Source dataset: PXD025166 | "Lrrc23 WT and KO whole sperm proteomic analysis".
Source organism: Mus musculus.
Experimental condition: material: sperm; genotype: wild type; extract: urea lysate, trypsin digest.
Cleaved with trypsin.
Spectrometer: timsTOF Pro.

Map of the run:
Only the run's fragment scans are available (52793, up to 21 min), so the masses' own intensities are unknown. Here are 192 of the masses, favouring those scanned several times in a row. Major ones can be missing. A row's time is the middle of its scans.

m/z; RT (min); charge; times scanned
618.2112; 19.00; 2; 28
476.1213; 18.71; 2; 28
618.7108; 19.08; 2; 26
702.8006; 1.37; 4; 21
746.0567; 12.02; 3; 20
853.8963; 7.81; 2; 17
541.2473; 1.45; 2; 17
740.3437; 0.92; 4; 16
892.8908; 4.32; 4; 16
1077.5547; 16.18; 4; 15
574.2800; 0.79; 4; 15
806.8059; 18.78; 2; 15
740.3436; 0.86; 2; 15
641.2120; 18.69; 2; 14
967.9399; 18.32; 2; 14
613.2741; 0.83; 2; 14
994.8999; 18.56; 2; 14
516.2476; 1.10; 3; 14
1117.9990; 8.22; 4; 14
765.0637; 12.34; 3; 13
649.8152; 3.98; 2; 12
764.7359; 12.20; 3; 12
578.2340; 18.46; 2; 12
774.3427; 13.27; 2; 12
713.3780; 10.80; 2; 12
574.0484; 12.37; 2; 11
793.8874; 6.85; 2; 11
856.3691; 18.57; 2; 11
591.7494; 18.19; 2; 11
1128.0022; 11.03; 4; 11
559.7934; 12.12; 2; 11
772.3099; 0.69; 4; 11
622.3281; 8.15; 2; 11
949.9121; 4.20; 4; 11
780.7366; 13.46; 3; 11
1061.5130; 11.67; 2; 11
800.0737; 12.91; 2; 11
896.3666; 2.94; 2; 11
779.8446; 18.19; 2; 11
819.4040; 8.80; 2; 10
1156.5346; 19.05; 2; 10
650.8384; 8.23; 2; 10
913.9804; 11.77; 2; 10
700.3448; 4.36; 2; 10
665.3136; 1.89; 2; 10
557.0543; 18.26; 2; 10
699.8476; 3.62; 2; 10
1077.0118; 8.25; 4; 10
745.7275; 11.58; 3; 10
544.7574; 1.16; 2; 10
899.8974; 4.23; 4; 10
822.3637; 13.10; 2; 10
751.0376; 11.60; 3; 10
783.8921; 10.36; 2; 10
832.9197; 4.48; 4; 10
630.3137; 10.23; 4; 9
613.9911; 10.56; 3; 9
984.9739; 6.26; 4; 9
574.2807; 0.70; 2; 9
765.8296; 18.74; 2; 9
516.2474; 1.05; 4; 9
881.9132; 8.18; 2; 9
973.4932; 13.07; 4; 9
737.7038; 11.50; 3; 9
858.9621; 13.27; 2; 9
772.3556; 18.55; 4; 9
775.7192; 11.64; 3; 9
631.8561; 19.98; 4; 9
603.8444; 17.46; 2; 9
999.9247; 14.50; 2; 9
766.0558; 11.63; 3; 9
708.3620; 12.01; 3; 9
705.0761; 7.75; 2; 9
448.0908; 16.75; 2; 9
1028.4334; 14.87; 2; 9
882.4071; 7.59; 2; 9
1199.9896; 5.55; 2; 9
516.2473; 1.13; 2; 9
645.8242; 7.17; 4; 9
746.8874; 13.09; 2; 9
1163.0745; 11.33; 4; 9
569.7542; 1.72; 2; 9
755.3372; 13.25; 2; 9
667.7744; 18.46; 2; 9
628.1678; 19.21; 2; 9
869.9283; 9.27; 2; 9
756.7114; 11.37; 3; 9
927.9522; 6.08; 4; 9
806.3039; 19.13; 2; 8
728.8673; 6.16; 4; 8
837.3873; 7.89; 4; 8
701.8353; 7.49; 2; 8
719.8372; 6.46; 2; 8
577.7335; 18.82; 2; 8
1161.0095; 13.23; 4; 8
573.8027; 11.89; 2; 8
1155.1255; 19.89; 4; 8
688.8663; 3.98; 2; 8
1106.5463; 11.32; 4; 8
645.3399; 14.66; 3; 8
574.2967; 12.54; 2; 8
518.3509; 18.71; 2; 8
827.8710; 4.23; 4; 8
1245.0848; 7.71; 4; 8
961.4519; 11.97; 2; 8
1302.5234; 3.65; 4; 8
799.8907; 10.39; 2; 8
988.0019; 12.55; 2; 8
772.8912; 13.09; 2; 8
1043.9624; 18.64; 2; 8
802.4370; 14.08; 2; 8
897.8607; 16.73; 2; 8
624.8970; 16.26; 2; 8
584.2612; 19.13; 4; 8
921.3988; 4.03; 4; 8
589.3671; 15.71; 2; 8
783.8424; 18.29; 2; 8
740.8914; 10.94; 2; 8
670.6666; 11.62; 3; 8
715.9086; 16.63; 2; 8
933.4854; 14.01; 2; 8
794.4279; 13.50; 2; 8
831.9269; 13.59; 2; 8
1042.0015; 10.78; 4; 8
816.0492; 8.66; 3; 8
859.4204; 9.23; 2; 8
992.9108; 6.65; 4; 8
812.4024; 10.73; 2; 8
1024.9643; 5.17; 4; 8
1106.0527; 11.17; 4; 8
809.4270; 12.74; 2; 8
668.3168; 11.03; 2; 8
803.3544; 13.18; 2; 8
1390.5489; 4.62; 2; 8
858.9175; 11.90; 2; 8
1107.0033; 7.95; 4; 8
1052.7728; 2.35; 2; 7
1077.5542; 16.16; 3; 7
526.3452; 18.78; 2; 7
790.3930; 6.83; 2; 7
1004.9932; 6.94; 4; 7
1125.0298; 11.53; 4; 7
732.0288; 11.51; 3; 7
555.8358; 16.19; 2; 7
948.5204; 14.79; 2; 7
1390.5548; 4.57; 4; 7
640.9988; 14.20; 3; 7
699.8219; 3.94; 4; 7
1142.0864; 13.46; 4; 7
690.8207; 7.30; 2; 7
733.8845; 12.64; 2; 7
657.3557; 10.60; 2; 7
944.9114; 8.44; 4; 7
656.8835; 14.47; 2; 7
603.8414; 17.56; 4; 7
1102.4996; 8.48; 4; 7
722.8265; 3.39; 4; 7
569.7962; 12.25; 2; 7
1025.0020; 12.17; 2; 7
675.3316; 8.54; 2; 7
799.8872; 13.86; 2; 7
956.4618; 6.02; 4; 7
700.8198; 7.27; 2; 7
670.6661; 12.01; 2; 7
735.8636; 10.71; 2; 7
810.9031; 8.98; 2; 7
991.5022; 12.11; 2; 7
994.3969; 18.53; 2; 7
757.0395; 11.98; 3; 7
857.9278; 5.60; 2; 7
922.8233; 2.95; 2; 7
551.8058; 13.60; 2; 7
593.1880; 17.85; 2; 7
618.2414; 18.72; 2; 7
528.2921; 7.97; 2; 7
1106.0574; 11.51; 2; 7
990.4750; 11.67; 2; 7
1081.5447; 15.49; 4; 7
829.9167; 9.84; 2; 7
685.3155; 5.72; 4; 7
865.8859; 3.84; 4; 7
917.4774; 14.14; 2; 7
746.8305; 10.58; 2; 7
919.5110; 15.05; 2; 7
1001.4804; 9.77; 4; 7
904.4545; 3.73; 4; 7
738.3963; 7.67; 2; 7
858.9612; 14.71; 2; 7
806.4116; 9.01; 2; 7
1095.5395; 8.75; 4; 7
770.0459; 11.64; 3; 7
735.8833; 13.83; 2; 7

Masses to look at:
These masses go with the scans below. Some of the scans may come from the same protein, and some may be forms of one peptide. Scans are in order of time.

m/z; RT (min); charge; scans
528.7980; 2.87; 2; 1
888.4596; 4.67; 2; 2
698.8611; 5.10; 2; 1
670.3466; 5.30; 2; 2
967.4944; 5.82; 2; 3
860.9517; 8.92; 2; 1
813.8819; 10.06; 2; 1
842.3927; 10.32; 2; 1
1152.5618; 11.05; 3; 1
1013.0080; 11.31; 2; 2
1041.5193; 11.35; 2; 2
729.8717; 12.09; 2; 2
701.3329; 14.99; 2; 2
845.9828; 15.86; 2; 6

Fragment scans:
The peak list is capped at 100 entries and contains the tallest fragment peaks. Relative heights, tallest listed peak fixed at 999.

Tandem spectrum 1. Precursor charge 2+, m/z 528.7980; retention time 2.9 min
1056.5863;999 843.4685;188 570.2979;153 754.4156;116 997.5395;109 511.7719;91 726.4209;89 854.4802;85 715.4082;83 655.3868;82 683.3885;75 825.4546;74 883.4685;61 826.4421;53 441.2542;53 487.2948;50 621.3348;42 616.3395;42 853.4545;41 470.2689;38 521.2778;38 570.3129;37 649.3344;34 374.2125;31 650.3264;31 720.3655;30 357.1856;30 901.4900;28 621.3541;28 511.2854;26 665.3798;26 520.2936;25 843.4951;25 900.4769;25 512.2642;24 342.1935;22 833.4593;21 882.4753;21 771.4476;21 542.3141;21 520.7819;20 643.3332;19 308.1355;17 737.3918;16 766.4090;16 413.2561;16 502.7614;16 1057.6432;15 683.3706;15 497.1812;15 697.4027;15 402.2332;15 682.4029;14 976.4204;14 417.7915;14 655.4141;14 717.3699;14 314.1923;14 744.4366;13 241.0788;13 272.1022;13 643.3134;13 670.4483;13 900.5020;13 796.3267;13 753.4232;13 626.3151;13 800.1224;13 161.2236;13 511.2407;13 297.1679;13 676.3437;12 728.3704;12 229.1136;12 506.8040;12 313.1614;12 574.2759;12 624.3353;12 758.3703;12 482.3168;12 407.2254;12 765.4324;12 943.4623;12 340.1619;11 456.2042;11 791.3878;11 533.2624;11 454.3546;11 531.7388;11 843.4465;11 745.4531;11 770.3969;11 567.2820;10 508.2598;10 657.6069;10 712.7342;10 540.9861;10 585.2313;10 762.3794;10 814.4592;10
Fragment annotation: y3 +AQR at 374.2125, y4 +I at 487.2948, y5 +E at 616.3395, y6 +V at 715.4082, y7 +Q at 843.4685, b2 +[Carbamidomethyl]-RQ at 342.1935, b3 +V at 441.2542, b4 +E at 570.2979, b5 +I at 683.3885, b6 +A at 754.4156, b7 +Q at 882.4753, y3-NH3 at 357.1856, y4-NH3 at 470.2689, y6-H2O at 697.4027, y7-H2O at 825.4546, y7-NH3 at 826.4421, b5-H2O at 665.3798, b6-NH3 at 737.3918, a2 at 314.1923, a3 at 413.2561, a5 at 655.3868, a6 at 726.4209, a7 at 854.4802, parent-NH3^2 at 520.2936, parent at 1056.5863
Proposed peptides:
1. [Carbamidomethyl]-RQVEIAQR 0.70

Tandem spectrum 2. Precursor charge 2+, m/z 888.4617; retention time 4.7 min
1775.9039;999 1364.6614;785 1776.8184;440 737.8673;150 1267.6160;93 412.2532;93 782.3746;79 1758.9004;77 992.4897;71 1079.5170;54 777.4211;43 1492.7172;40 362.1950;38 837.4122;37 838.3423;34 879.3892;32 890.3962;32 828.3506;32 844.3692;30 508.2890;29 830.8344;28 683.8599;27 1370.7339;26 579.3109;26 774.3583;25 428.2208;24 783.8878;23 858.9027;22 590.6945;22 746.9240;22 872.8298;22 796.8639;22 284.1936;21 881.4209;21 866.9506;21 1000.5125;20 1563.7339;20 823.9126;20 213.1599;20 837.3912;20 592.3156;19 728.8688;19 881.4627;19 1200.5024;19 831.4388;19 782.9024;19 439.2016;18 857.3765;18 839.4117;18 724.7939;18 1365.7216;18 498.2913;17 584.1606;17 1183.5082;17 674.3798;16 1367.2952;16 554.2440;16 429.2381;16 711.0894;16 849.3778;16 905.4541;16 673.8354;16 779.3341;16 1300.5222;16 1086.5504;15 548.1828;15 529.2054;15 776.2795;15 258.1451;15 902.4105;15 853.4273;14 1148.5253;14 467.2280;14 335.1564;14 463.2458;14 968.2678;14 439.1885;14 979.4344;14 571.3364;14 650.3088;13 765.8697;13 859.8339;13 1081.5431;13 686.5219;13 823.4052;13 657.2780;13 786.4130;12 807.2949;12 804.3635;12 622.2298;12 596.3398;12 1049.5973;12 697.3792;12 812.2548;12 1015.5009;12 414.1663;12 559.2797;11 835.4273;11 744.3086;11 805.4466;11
Fragment annotation: y4 at 362.1950, y5 +T at 463.2458, y8 +SVQ at 777.4211, y9 +Q at 905.4541, y10 +S at 992.4897, y11 +S at 1079.5170, y13 +ST at 1267.6160, y14 +P at 1364.6614, y15 +Q at 1492.7172, y16 +A at 1563.7339, y16^2 at 782.3746, b2 +LV at 213.1599, b3 +A at 284.1936, b4 +Q at 412.2532, b6 +PS at 596.3398, b7 +T at 697.3792, b11 at 1086.5504, y3-NH3 at 258.1451, y14-H2O^2 at 673.8354, y15-H2O^2 at 737.8673, y17-NH3^2 at 823.4052, b6-NH3 at 579.3109, b9-H2O at 853.4273, parent at 1775.9039, y17-NH3^2 iso1 at 823.9126
Proposed peptides:
1. LVAQPSTSSQSVQTSGAK 0.99

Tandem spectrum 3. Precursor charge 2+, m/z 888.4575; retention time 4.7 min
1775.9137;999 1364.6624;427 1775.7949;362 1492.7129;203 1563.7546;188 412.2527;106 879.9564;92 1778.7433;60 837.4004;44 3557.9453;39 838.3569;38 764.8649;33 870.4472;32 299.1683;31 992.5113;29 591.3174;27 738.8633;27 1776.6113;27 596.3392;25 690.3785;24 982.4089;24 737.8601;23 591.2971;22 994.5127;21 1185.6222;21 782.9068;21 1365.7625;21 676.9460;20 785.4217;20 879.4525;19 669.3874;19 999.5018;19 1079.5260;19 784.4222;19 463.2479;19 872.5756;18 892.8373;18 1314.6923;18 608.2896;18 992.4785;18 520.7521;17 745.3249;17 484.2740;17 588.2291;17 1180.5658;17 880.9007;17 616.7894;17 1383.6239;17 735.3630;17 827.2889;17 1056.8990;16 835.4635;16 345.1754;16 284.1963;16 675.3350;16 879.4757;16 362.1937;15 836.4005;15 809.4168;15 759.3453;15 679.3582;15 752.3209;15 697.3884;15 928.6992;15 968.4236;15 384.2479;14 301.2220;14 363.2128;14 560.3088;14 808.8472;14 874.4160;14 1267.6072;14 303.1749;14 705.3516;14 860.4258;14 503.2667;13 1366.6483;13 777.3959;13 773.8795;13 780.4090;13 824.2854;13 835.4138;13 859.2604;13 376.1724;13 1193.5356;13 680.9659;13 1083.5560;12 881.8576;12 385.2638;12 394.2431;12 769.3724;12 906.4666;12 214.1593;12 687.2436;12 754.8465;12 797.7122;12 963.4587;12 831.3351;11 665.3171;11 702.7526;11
Same precursor as scan 2 and at about the same time. The peaks in common include scan 2's b7, y5, y10, y11, y13, y14, y15 and y16.
Fragment annotation: y5 at 463.2479, y6 +Q at 591.3174, y7 +V at 690.3785, y8 +S at 777.3959, y10 +SQ at 992.5113, y11 +S at 1079.5260, y12 +T at 1180.5658, y13 +S at 1267.6072, y14 +P at 1364.6624, y15 +Q at 1492.7129, y16 +A at 1563.7546, b3 +LVA at 284.1963, b4 +Q at 412.2527, b6 +PS at 596.3392, b7 +T at 697.3884, b8 +S at 784.4222, b10 +SQ at 999.5018, b12 +SV at 1185.6222, y4-NH3 at 345.1754, y15-H2O^2 at 737.8601, y16-NH3^2 at 773.8795, b4-H2O at 394.2431, a7 at 669.3874, parent-H2O^2 at 879.4525, parent-NH3^2 at 879.9564, parent at 1775.9137, int VAQ at 299.1683
Proposed peptides:
1. LVAQPSTSSQSVQTSGAK 0.99

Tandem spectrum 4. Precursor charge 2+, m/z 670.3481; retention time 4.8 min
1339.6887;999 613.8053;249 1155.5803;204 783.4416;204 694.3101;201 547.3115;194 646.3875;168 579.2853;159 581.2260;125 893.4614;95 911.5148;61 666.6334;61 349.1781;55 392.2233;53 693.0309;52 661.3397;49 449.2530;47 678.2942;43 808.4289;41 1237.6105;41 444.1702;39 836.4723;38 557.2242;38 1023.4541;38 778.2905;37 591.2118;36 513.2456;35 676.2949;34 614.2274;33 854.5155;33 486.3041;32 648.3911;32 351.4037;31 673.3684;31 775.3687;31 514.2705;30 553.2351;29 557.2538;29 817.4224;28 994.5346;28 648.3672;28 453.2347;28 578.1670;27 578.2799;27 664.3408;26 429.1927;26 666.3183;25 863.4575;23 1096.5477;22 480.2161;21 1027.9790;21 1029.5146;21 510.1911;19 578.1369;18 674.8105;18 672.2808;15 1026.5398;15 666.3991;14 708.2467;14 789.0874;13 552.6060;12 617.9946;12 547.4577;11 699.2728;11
Fragment annotation: y3 +SSR at 349.1781, y5 +VV at 547.3115, y6 +V at 646.3875, y7 +H at 783.4416, y7^2 at 392.2233, y9 +GA at 911.5148, y10 +D at 1026.5398, y11 +E at 1155.5803, y11^2 at 578.2799, y12^2 +A at 613.8053, b4 at 429.1927, b6 +GA at 557.2538, b7 +H at 694.3101, y8-H2O at 836.4723, b7-H2O at 676.2949, b8-H2O at 775.3687, a7 at 666.3183, parent-H2O^2 at 661.3397, parent at 1339.6887
Proposed peptides:
1. LAEDGAHVVVSSR 0.99

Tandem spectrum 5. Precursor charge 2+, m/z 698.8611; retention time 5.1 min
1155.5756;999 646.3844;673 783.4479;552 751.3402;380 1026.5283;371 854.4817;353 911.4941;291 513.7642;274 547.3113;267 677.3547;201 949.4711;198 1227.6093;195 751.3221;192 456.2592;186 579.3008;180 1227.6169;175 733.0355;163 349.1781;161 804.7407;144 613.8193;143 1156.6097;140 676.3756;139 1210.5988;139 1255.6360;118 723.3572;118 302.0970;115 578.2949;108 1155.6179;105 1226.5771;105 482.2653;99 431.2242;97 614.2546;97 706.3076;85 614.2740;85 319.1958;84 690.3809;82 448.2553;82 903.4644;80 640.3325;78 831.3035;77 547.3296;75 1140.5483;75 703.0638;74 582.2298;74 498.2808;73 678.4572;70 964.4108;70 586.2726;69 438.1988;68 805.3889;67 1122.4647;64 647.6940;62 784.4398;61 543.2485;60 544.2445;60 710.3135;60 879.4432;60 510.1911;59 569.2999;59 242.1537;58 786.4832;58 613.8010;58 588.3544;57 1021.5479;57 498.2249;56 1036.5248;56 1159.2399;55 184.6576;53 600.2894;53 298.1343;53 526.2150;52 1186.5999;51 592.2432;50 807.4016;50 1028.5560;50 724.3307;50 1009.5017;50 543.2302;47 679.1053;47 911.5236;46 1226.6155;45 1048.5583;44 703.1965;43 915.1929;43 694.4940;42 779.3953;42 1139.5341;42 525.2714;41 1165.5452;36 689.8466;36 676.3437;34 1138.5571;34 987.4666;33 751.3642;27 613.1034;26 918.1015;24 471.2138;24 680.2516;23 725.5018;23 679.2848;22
Against scan 4, this peptide measures about 57.03 Da heavier. Shared peaks include scan 4's y3, y5, y6, y7, y9, y10, y11 and y12^2. Moved by the same mass: scan 4's b6 to 614.2740, b7 to 751.3402.
Fragment annotation: y3 +SSR at 349.1781, y4 +V at 448.2553, y5 +V at 547.3113, y6 +V at 646.3844, y7 +H at 783.4479, y8 +A at 854.4817, y9 +G at 911.4941, y9^2 at 456.2592, y10 +D at 1026.5283, y10^2 at 513.7642, y11 +E at 1155.5756, y11^2 at 578.2949, y12 +A at 1226.6155, y12^2 at 613.8010, b2 +[Carbamidomethyl]-LA at 242.1537, b5 +EDG at 543.2485, b6 +A at 614.2740, b7 +H at 751.3402, b9 +VV at 949.4711, b10 +V at 1048.5583, y4-NH3 at 431.2242, y10-NH3 at 1009.5017, y11-NH3 at 1138.5571, parent-H2O^2 at 689.8466, int EDG at 302.0970
Proposed peptides:
1. [Carbamidomethyl]-LAEDGAHVVVSSR 0.80

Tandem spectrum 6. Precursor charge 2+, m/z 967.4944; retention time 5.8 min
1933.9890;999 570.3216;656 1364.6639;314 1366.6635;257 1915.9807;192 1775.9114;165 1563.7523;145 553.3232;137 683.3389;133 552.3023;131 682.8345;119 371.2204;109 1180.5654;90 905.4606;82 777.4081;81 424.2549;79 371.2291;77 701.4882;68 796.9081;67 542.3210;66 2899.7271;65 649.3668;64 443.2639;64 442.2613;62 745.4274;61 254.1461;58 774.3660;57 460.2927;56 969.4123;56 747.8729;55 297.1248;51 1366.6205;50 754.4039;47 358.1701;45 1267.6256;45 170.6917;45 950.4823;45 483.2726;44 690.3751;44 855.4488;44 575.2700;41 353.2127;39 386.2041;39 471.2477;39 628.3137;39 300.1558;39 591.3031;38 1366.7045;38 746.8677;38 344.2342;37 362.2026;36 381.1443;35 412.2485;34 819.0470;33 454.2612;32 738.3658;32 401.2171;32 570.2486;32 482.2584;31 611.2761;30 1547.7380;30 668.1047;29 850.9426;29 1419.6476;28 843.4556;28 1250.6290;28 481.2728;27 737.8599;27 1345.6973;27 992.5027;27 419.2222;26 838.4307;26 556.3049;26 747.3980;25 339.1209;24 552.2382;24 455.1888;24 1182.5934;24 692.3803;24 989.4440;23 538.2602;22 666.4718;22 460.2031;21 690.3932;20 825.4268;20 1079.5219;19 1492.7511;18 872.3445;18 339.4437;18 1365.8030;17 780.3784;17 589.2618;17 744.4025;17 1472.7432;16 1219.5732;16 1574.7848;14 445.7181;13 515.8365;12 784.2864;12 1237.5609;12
Compared with scan 2, the neutral mass is about 158.07 Da heavier. Shared peaks include scan 2's y4, y8, y9, y10, y11, y13, y14 and y16. Moved by the same mass: scan 2's b2 to 371.2291 (b4 here), b3 to 442.2613 (b5 here), b4 to 570.3216 (b6 here), b6 to 754.4039 (b8 here), b7 to 855.4488 (b9 here).
Fragment annotation: y4 at 362.2026, y6 +QT at 591.3031, y7 +V at 690.3751, y8 +S at 777.4081, y9 +Q at 905.4606, y10 +S at 992.5027, y11 +S at 1079.5219, y12 +T at 1180.5654, y13 +S at 1267.6256, y14 +P at 1364.6639, y14^2 at 682.8345, y15 +Q at 1492.7511, y15^2 at 746.8677, y16 +A at 1563.7523, y18 +LV at 1775.9114, b4 at 371.2291, b5 +A at 442.2613, b6 +Q at 570.3216, b8 +PS at 754.4039, b9 +T at 855.4488, y15-H2O^2 at 737.8599, y15-NH3^2 at 738.3658, b3-H2O at 254.1461, b4-H2O at 353.2127, b5-H2O at 424.2549, b7-H2O at 649.3668, b9-NH3 at 838.4307, int PSTSS at 460.2031, y14^2 iso1 at 683.3389
Proposed peptides:
1. ASLVAQPSTSSQSVQTSGAK 0.99

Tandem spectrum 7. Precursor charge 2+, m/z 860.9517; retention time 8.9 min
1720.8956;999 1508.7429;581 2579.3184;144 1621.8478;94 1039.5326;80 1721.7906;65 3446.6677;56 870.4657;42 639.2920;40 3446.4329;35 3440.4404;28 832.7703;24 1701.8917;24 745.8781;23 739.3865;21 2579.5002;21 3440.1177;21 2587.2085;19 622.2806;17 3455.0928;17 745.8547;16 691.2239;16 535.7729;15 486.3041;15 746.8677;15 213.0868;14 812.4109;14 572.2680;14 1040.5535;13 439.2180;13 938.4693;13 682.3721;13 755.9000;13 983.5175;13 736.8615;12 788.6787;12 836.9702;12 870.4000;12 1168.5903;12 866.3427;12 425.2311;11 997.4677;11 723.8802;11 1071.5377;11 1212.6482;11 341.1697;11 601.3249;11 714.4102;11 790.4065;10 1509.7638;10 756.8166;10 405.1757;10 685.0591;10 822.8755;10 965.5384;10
Fragment annotation: y3 +YEK at 439.2180, y5 +EA at 639.2920, y8 +SLV at 938.4693, y9 +T at 1039.5326, y10 +E at 1168.5903, y13 +PDK at 1508.7429, y14 +L at 1621.8478, b4 at 425.2311, b6 +KE at 682.3721, b8 +TS at 870.4657, y5-NH3 at 622.2806, y13-H2O^2 at 745.8781, b9-H2O at 965.5384, parent at 1720.8956
Proposed peptides:
1. VLPDKETSLVEAYEK 0.99

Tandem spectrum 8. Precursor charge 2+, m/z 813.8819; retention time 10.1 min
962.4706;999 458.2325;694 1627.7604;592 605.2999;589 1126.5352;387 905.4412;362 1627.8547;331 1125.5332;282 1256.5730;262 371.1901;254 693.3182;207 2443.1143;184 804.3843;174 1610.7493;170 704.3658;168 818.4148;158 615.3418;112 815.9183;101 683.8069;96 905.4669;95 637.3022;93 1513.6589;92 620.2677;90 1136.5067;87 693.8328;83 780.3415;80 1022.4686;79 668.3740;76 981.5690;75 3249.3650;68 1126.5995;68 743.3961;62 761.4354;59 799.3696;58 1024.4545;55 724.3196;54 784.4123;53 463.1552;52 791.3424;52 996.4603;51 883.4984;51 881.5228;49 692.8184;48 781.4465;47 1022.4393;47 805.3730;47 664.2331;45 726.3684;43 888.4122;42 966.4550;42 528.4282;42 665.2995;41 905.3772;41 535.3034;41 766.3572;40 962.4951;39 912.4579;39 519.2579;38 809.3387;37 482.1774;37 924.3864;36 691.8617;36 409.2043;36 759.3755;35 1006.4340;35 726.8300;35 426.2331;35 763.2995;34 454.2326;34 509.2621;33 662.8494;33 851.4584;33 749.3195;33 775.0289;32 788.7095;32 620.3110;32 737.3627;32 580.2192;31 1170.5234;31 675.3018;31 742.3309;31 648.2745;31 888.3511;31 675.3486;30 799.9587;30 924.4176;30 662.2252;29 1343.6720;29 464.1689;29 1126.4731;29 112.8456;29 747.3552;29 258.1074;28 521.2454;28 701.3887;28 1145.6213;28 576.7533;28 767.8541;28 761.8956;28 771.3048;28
Fragment annotation: y4 at 458.2325, y5 +F at 605.2999, y6 +V at 704.3658, y7 +N at 818.4148, y8 +S at 905.4412, y9 +G at 962.4706, y10 +Y at 1125.5332, y11 +M at 1256.5730, y12^2 +Q at 692.8184, y13 +E at 1513.6589, b3 +LEQ at 371.1901, b5 +MY at 665.2995, b7 +GS at 809.3387, b9 +NV at 1022.4686, y8-NH3 at 888.4122, y11-NH3^2 at 620.2677, y12-H2O^2 at 683.8069, b5-NH3 at 648.2745, b7-H2O at 791.3424, b8-H2O at 905.3772, a5 at 637.3022, parent-NH3^2 at 805.3730, int EQ at 258.1074, y10 iso1 at 1126.5352
Proposed peptides:
1. LEQMYGSNVFPEGR 0.99

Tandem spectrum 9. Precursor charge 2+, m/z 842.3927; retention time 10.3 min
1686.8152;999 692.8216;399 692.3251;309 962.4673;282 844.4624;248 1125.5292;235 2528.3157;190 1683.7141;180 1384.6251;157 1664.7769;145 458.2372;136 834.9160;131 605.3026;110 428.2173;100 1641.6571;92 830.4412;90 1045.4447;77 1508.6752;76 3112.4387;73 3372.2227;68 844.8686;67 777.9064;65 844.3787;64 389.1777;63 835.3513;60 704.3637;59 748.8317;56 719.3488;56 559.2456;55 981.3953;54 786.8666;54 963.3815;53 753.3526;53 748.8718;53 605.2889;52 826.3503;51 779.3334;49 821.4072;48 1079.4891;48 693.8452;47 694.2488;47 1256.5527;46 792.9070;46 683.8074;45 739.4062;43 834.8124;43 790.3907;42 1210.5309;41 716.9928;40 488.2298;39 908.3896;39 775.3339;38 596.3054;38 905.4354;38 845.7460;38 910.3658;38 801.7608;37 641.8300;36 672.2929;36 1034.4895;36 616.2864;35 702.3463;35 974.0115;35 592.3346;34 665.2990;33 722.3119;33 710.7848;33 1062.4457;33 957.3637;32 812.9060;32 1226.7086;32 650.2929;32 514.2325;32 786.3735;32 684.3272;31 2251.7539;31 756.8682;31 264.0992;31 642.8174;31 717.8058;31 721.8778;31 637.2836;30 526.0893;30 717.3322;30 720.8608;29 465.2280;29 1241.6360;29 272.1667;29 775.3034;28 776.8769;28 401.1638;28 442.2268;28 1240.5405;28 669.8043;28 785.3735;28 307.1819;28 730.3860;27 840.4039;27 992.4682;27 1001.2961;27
Compared with scan 8, this peptide measures about 57.02 Da heavier. Recurring here: scan 8's y4, y5, y6, y8, y9, y10, y11 and y12^2. Moved by the same mass: scan 8's b3 to 428.2173, b5 to 722.3119, b9 to 1079.4891.
Fragment annotation: y4 at 458.2372, y5 +F at 605.3026, y6 +V at 704.3637, y8 +SN at 905.4354, y9 +G at 962.4673, y10 +Y at 1125.5292, y11 +M at 1256.5527, y12 +Q at 1384.6251, y12^2 at 692.8216, b3 +[Carbamidomethyl]-LEQ at 428.2173, b4 +M at 559.2456, b5 +Y at 722.3119, b6 +G at 779.3334, b9 +SNV at 1079.4891, y12-H2O^2 at 683.8074, y13-NH3^2 at 748.8317, b8-NH3 at 963.3815, b9-NH3 at 1062.4457
Proposed peptides:
1. [Carbamidomethyl]-LEQMYGSNVFPEGR 0.50
2. LE[Carbamidomethyl]QMYGSNVFPEGR 0.20
These differ only in where the modification sits.

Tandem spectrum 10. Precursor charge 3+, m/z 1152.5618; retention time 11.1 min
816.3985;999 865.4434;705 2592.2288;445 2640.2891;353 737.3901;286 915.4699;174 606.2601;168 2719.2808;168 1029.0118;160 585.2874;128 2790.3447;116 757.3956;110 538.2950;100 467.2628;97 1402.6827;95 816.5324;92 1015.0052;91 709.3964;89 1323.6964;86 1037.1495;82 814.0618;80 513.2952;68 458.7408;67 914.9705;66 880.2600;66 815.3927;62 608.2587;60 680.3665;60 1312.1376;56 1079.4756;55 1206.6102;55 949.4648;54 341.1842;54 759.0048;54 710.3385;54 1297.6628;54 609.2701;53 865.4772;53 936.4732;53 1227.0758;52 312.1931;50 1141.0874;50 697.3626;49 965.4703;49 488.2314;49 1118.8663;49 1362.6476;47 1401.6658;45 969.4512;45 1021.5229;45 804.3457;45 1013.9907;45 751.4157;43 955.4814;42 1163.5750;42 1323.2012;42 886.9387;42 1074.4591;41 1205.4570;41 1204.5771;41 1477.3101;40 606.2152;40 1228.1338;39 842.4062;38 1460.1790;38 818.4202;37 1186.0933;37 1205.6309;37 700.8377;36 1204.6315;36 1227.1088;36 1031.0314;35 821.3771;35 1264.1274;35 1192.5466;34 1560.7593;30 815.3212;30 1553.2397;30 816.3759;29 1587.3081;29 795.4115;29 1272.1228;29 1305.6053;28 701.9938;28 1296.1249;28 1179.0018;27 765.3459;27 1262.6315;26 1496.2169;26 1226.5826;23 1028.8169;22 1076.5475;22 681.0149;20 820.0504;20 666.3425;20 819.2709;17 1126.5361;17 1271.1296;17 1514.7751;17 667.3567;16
Fragment annotation: y5 at 606.2601, y7 +PL at 816.3985, y8 +V at 915.4699, y13^2 at 700.8377, y14^2 +L at 757.3956, y18^2 at 949.4648, y19^2 +E at 1013.9907, y21^2 +PQ at 1126.5361, y24^2 +PNQ at 1296.1249, y25 +Q at 2719.2808, y26 +A at 2790.3447, y30^2 at 1587.3081, b5 at 467.2628, b6 +A at 538.2950, b7 +Q at 666.3425, b8 +A at 737.3901, b9 +Q at 865.4434, b11 +PN at 1076.5475, b12 +Q at 1204.5771, b26 at 2640.2891, a8 at 709.3964, int PESTAV at 585.2874
Proposed peptides:
1. ANPAIAQAQPNQPQEAGQQLPESTAVPLPSSC[Carbamidomethyl]R 0.90

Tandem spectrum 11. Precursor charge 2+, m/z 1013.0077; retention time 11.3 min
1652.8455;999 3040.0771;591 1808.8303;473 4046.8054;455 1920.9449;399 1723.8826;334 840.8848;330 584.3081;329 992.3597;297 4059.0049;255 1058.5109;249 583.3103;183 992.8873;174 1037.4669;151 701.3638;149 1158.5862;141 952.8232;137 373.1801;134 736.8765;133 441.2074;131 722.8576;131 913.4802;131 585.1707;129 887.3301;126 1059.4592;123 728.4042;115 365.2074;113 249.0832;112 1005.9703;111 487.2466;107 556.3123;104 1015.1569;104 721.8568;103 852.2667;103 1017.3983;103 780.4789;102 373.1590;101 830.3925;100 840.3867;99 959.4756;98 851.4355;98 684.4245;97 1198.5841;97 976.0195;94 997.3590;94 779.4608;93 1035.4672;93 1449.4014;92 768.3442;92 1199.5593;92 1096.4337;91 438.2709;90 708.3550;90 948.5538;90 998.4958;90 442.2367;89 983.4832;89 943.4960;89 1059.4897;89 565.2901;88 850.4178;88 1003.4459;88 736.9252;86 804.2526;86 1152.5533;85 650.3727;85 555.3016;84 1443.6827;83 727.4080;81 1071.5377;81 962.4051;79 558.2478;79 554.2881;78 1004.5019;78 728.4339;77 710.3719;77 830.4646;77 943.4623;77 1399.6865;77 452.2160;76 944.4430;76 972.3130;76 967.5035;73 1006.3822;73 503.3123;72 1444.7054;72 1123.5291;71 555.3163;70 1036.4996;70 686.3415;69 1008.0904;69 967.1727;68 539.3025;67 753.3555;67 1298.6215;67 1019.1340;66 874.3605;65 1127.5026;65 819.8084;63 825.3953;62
Fragment annotation: y6 at 727.4080, y9 +DDT at 1058.5109, y13^2 at 721.8568, y15 +PL at 1652.8455, y16 +A at 1723.8826, b6 at 583.3103, b10 at 967.5035, b13 +DDT at 1298.6215, y6-NH3 at 710.3719, b5-H2O at 452.2160, b6-H2O at 565.2901, b9-H2O at 850.4178, a6 at 555.3163, parent-NH3^2 at 1004.5019
Proposed peptides:
1. AETAPLPTSVDDTPEVLNR 0.90

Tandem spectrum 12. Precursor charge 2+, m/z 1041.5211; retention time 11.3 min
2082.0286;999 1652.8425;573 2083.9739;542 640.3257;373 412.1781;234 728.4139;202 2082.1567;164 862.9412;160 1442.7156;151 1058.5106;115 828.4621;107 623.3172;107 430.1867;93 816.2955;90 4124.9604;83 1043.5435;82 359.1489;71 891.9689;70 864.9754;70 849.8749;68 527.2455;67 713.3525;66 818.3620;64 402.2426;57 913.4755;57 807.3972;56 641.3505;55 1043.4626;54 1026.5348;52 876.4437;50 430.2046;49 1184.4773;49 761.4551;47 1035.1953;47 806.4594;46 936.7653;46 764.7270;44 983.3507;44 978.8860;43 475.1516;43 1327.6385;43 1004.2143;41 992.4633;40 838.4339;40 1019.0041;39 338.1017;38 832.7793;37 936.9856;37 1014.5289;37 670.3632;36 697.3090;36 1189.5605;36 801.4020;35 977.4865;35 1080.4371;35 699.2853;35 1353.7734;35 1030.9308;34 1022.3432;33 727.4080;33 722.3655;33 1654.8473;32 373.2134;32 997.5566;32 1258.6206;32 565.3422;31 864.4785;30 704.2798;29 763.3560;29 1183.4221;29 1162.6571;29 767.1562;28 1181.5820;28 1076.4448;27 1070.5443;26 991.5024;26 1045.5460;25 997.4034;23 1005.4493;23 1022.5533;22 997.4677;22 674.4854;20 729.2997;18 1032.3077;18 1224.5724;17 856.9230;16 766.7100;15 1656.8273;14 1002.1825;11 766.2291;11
Compared with scan 11, the neutral mass is about 57.03 Da heavier. The peaks in common include scan 11's y6, y9 and y15. Moved by the same mass: scan 11's b6 to 640.3257.
Fragment annotation: y3 +LNR at 402.2426, y6 +PEV at 727.4080, y7 +T at 828.4621, y9 +DD at 1058.5106, y13 at 1442.7156, y15 +PL at 1652.8425, y18^2 +ETA at 977.4865, b4 at 430.1867, b5 +P at 527.2455, b6 +L at 640.3257, b8 +PT at 838.4339, y12-H2O at 1327.6385, y13-NH3^2 at 713.3525, b4-H2O at 412.1781, parent at 2082.0286
Proposed peptides:
1. [Carbamidomethyl]-AETAPLPTSVDDTPEVLNR 0.90

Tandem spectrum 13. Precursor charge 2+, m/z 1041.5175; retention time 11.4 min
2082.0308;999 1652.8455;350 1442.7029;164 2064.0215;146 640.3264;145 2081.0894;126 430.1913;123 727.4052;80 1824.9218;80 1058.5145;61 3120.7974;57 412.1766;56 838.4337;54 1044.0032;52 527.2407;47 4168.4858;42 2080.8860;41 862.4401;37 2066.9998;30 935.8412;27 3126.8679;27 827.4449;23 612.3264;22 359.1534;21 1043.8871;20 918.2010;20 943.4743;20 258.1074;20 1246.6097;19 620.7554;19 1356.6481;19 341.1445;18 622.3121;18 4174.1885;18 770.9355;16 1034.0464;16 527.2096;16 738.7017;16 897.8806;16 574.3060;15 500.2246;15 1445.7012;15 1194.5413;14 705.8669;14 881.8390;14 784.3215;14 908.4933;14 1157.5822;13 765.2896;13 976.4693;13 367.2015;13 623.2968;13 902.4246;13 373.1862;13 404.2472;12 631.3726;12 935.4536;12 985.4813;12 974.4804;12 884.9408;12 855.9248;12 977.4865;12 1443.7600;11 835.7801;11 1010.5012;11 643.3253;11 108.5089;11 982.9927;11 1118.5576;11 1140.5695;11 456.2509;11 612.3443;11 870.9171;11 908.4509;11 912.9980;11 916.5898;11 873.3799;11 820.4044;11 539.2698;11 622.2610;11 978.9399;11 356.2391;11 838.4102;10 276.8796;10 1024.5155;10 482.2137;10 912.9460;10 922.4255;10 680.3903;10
Same precursor as scan 12 and at about the same time. Recurring here: scan 12's b5, b6, b8, y6, y9, y13, y15 and y18^2.
Fragment annotation: y6 at 727.4052, y8 +DT at 943.4743, y9 +D at 1058.5145, y10 +V at 1157.5822, y13 +PTS at 1442.7029, y15 +PL at 1652.8455, y16^2 +A at 862.4401, y17 +T at 1824.9218, y18^2 +E at 977.4865, b2 +[Carbamidomethyl]-AE at 258.1074, b3 +T at 359.1534, b4 +A at 430.1913, b5 +P at 527.2407, b6 +L at 640.3264, b8 +PT at 838.4337, b10 +SV at 1024.5155, y5-H2O at 612.3443, b3-H2O at 341.1445, b4-H2O at 412.1766, b6-H2O at 622.3121, parent at 2082.0308
Proposed peptides:
1. [Carbamidomethyl]-AETAPLPTSVDDTPEVLNR 0.85

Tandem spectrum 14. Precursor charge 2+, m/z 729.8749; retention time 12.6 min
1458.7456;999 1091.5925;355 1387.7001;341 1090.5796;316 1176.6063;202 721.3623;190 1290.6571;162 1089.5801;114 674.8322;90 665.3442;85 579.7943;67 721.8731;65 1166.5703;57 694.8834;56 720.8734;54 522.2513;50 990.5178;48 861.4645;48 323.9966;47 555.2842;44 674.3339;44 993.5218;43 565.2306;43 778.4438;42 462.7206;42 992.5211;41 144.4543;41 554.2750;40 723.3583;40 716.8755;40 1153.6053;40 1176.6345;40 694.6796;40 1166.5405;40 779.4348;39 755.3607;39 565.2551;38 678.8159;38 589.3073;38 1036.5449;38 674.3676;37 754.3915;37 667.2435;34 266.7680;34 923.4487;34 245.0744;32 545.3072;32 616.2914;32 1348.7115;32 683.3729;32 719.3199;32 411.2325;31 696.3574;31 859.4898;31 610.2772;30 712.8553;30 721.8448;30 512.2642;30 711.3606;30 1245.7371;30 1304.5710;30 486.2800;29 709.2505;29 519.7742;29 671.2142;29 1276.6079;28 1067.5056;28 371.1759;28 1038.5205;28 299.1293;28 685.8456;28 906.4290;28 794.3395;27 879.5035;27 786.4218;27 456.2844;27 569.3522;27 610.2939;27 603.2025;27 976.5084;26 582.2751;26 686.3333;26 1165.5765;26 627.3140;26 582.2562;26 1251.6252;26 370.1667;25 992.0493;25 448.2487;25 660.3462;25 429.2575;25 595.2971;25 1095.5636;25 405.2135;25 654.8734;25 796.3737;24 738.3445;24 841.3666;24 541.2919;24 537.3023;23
Fragment annotation: y5 at 665.3442, y6 +L at 778.4438, y8 +DV at 992.5211, y9 +P at 1089.5801, y10 +S at 1176.6063, y11 +N at 1290.6571, y12 +P at 1387.7001, b4 at 370.1667, b6 +PD at 582.2562, b9 +VLE at 923.4487, b10 +I at 1036.5449, b11 +E at 1165.5765, y3-H2O at 405.2135, y7-H2O at 859.4898, y10-H2O^2 at 579.7943, y12-NH3^2 at 685.8456, b6-NH3 at 565.2306, b9-NH3 at 906.4290, parent-H2O^2 at 720.8734, parent-NH3^2 at 721.3623, parent at 1458.7456, y8 iso1 at 993.5218
Proposed peptides:
1. APNSPDVLEIEFK 0.99

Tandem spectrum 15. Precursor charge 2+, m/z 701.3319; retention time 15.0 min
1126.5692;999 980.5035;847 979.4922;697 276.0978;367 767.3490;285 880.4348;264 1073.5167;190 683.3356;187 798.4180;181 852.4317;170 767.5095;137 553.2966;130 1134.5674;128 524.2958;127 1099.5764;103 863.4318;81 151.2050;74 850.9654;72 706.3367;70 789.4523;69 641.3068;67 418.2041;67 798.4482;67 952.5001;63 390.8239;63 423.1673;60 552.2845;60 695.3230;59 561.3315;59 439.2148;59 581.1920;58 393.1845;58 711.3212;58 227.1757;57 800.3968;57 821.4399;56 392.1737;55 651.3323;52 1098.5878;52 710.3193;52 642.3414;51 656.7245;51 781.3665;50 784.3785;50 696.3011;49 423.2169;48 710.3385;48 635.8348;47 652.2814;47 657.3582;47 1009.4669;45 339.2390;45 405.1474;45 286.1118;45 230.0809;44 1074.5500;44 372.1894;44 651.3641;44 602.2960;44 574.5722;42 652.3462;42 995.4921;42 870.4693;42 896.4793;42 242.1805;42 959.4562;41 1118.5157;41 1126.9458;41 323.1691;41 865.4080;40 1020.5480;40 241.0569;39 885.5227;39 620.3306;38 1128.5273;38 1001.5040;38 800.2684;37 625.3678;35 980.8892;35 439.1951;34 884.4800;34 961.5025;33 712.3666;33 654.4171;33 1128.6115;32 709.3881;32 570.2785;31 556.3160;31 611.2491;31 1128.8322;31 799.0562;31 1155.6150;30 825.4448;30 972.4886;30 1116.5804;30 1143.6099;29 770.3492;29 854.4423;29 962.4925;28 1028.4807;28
Fragment annotation: y2 +PC[Carbamidomethyl] at 276.0978, y3 +F at 423.1673, y9 at 1073.5167, b2 +DN at 230.0809, b6 at 710.3193, b7 +G at 767.3490, b8 +L at 880.4348, b9 +V at 979.4922, b10 +F at 1126.5692, b9-H2O at 961.5025, a8 at 852.4317, b9 iso1 at 980.5035
Proposed peptides:
1. DNVPFHGLVFPC[Carbamidomethyl] 0.98

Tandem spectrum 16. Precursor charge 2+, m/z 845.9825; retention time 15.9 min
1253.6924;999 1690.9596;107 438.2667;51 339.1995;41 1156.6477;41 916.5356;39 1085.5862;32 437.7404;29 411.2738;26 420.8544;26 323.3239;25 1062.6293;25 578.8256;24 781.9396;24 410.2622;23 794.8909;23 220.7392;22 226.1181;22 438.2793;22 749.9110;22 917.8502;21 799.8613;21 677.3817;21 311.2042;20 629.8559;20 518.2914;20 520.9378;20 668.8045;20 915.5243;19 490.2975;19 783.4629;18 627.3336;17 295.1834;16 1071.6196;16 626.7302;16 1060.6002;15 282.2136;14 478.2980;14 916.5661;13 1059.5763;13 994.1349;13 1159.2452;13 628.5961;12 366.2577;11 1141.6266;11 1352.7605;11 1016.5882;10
Fragment annotation: y8 at 915.5243, y10 +GS at 1059.5763, y11 +P at 1156.6477, y11^2 at 578.8256, y12 +P at 1253.6924, y13 +V at 1352.7605, y15^2 +PL at 781.9396, b2 +[Carbamidomethyl]-AP at 226.1181, b3 +L at 339.1995, b4 +V at 438.2667, b11 at 1071.6196, a3 at 311.2042, parent at 1690.9596
Proposed peptides:
1. [Carbamidomethyl]-APLVPPGSPVVNALFR 0.40

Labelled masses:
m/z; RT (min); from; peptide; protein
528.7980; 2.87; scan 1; [Carbamidomethyl]-RQVEIAQR (uncertain); Ass1, if the peptide is right
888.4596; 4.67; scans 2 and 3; LVAQPSTSSQSVQTSGAK; Saysd1
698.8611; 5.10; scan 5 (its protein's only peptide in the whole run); [Carbamidomethyl]-LAEDGAHVVVSSR (uncertain); Dhrs4, if the peptide is right (rests on one peptide)
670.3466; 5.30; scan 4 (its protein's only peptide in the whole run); LAEDGAHVVVSSR; Dhrs4 (rests on one peptide)
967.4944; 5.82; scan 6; ASLVAQPSTSSQSVQTSGAK; Saysd1
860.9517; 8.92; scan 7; VLPDKETSLVEAYEK; Dpysl5
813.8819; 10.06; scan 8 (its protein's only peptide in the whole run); LEQMYGSNVFPEGR; Spesp1 (rests on one peptide)
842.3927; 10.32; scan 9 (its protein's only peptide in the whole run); [Carbamidomethyl]-LEQMYGSNVFPEGR (uncertain); Spesp1, if the peptide is right (rests on one peptide)
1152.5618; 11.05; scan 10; ANPAIAQAQPNQPQEAGQQLPESTAVPLPSSC[Carbamidomethyl]R; Saysd1
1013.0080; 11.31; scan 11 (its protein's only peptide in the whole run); AETAPLPTSVDDTPEVLNR; Cds2 (rests on one peptide)
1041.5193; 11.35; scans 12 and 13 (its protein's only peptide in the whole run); [Carbamidomethyl]-AETAPLPTSVDDTPEVLNR; Cds2 (rests on one peptide)
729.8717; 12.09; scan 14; APNSPDVLEIEFK; Ass1
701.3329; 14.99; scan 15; DNVPFHGLVFPC[Carbamidomethyl]; Mars1
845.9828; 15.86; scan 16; [Carbamidomethyl]-APLVPPGSPVVNALFR (only a guess); Isyna1, if the peptide is right

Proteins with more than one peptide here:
- Scans 2, 3, 6 and 10: 3 peptides of SAYSvFN domain-containing protein 1 (Saysd1, Q8K190). These scans cover residues 15-34 and 57-89 of its 188 residues.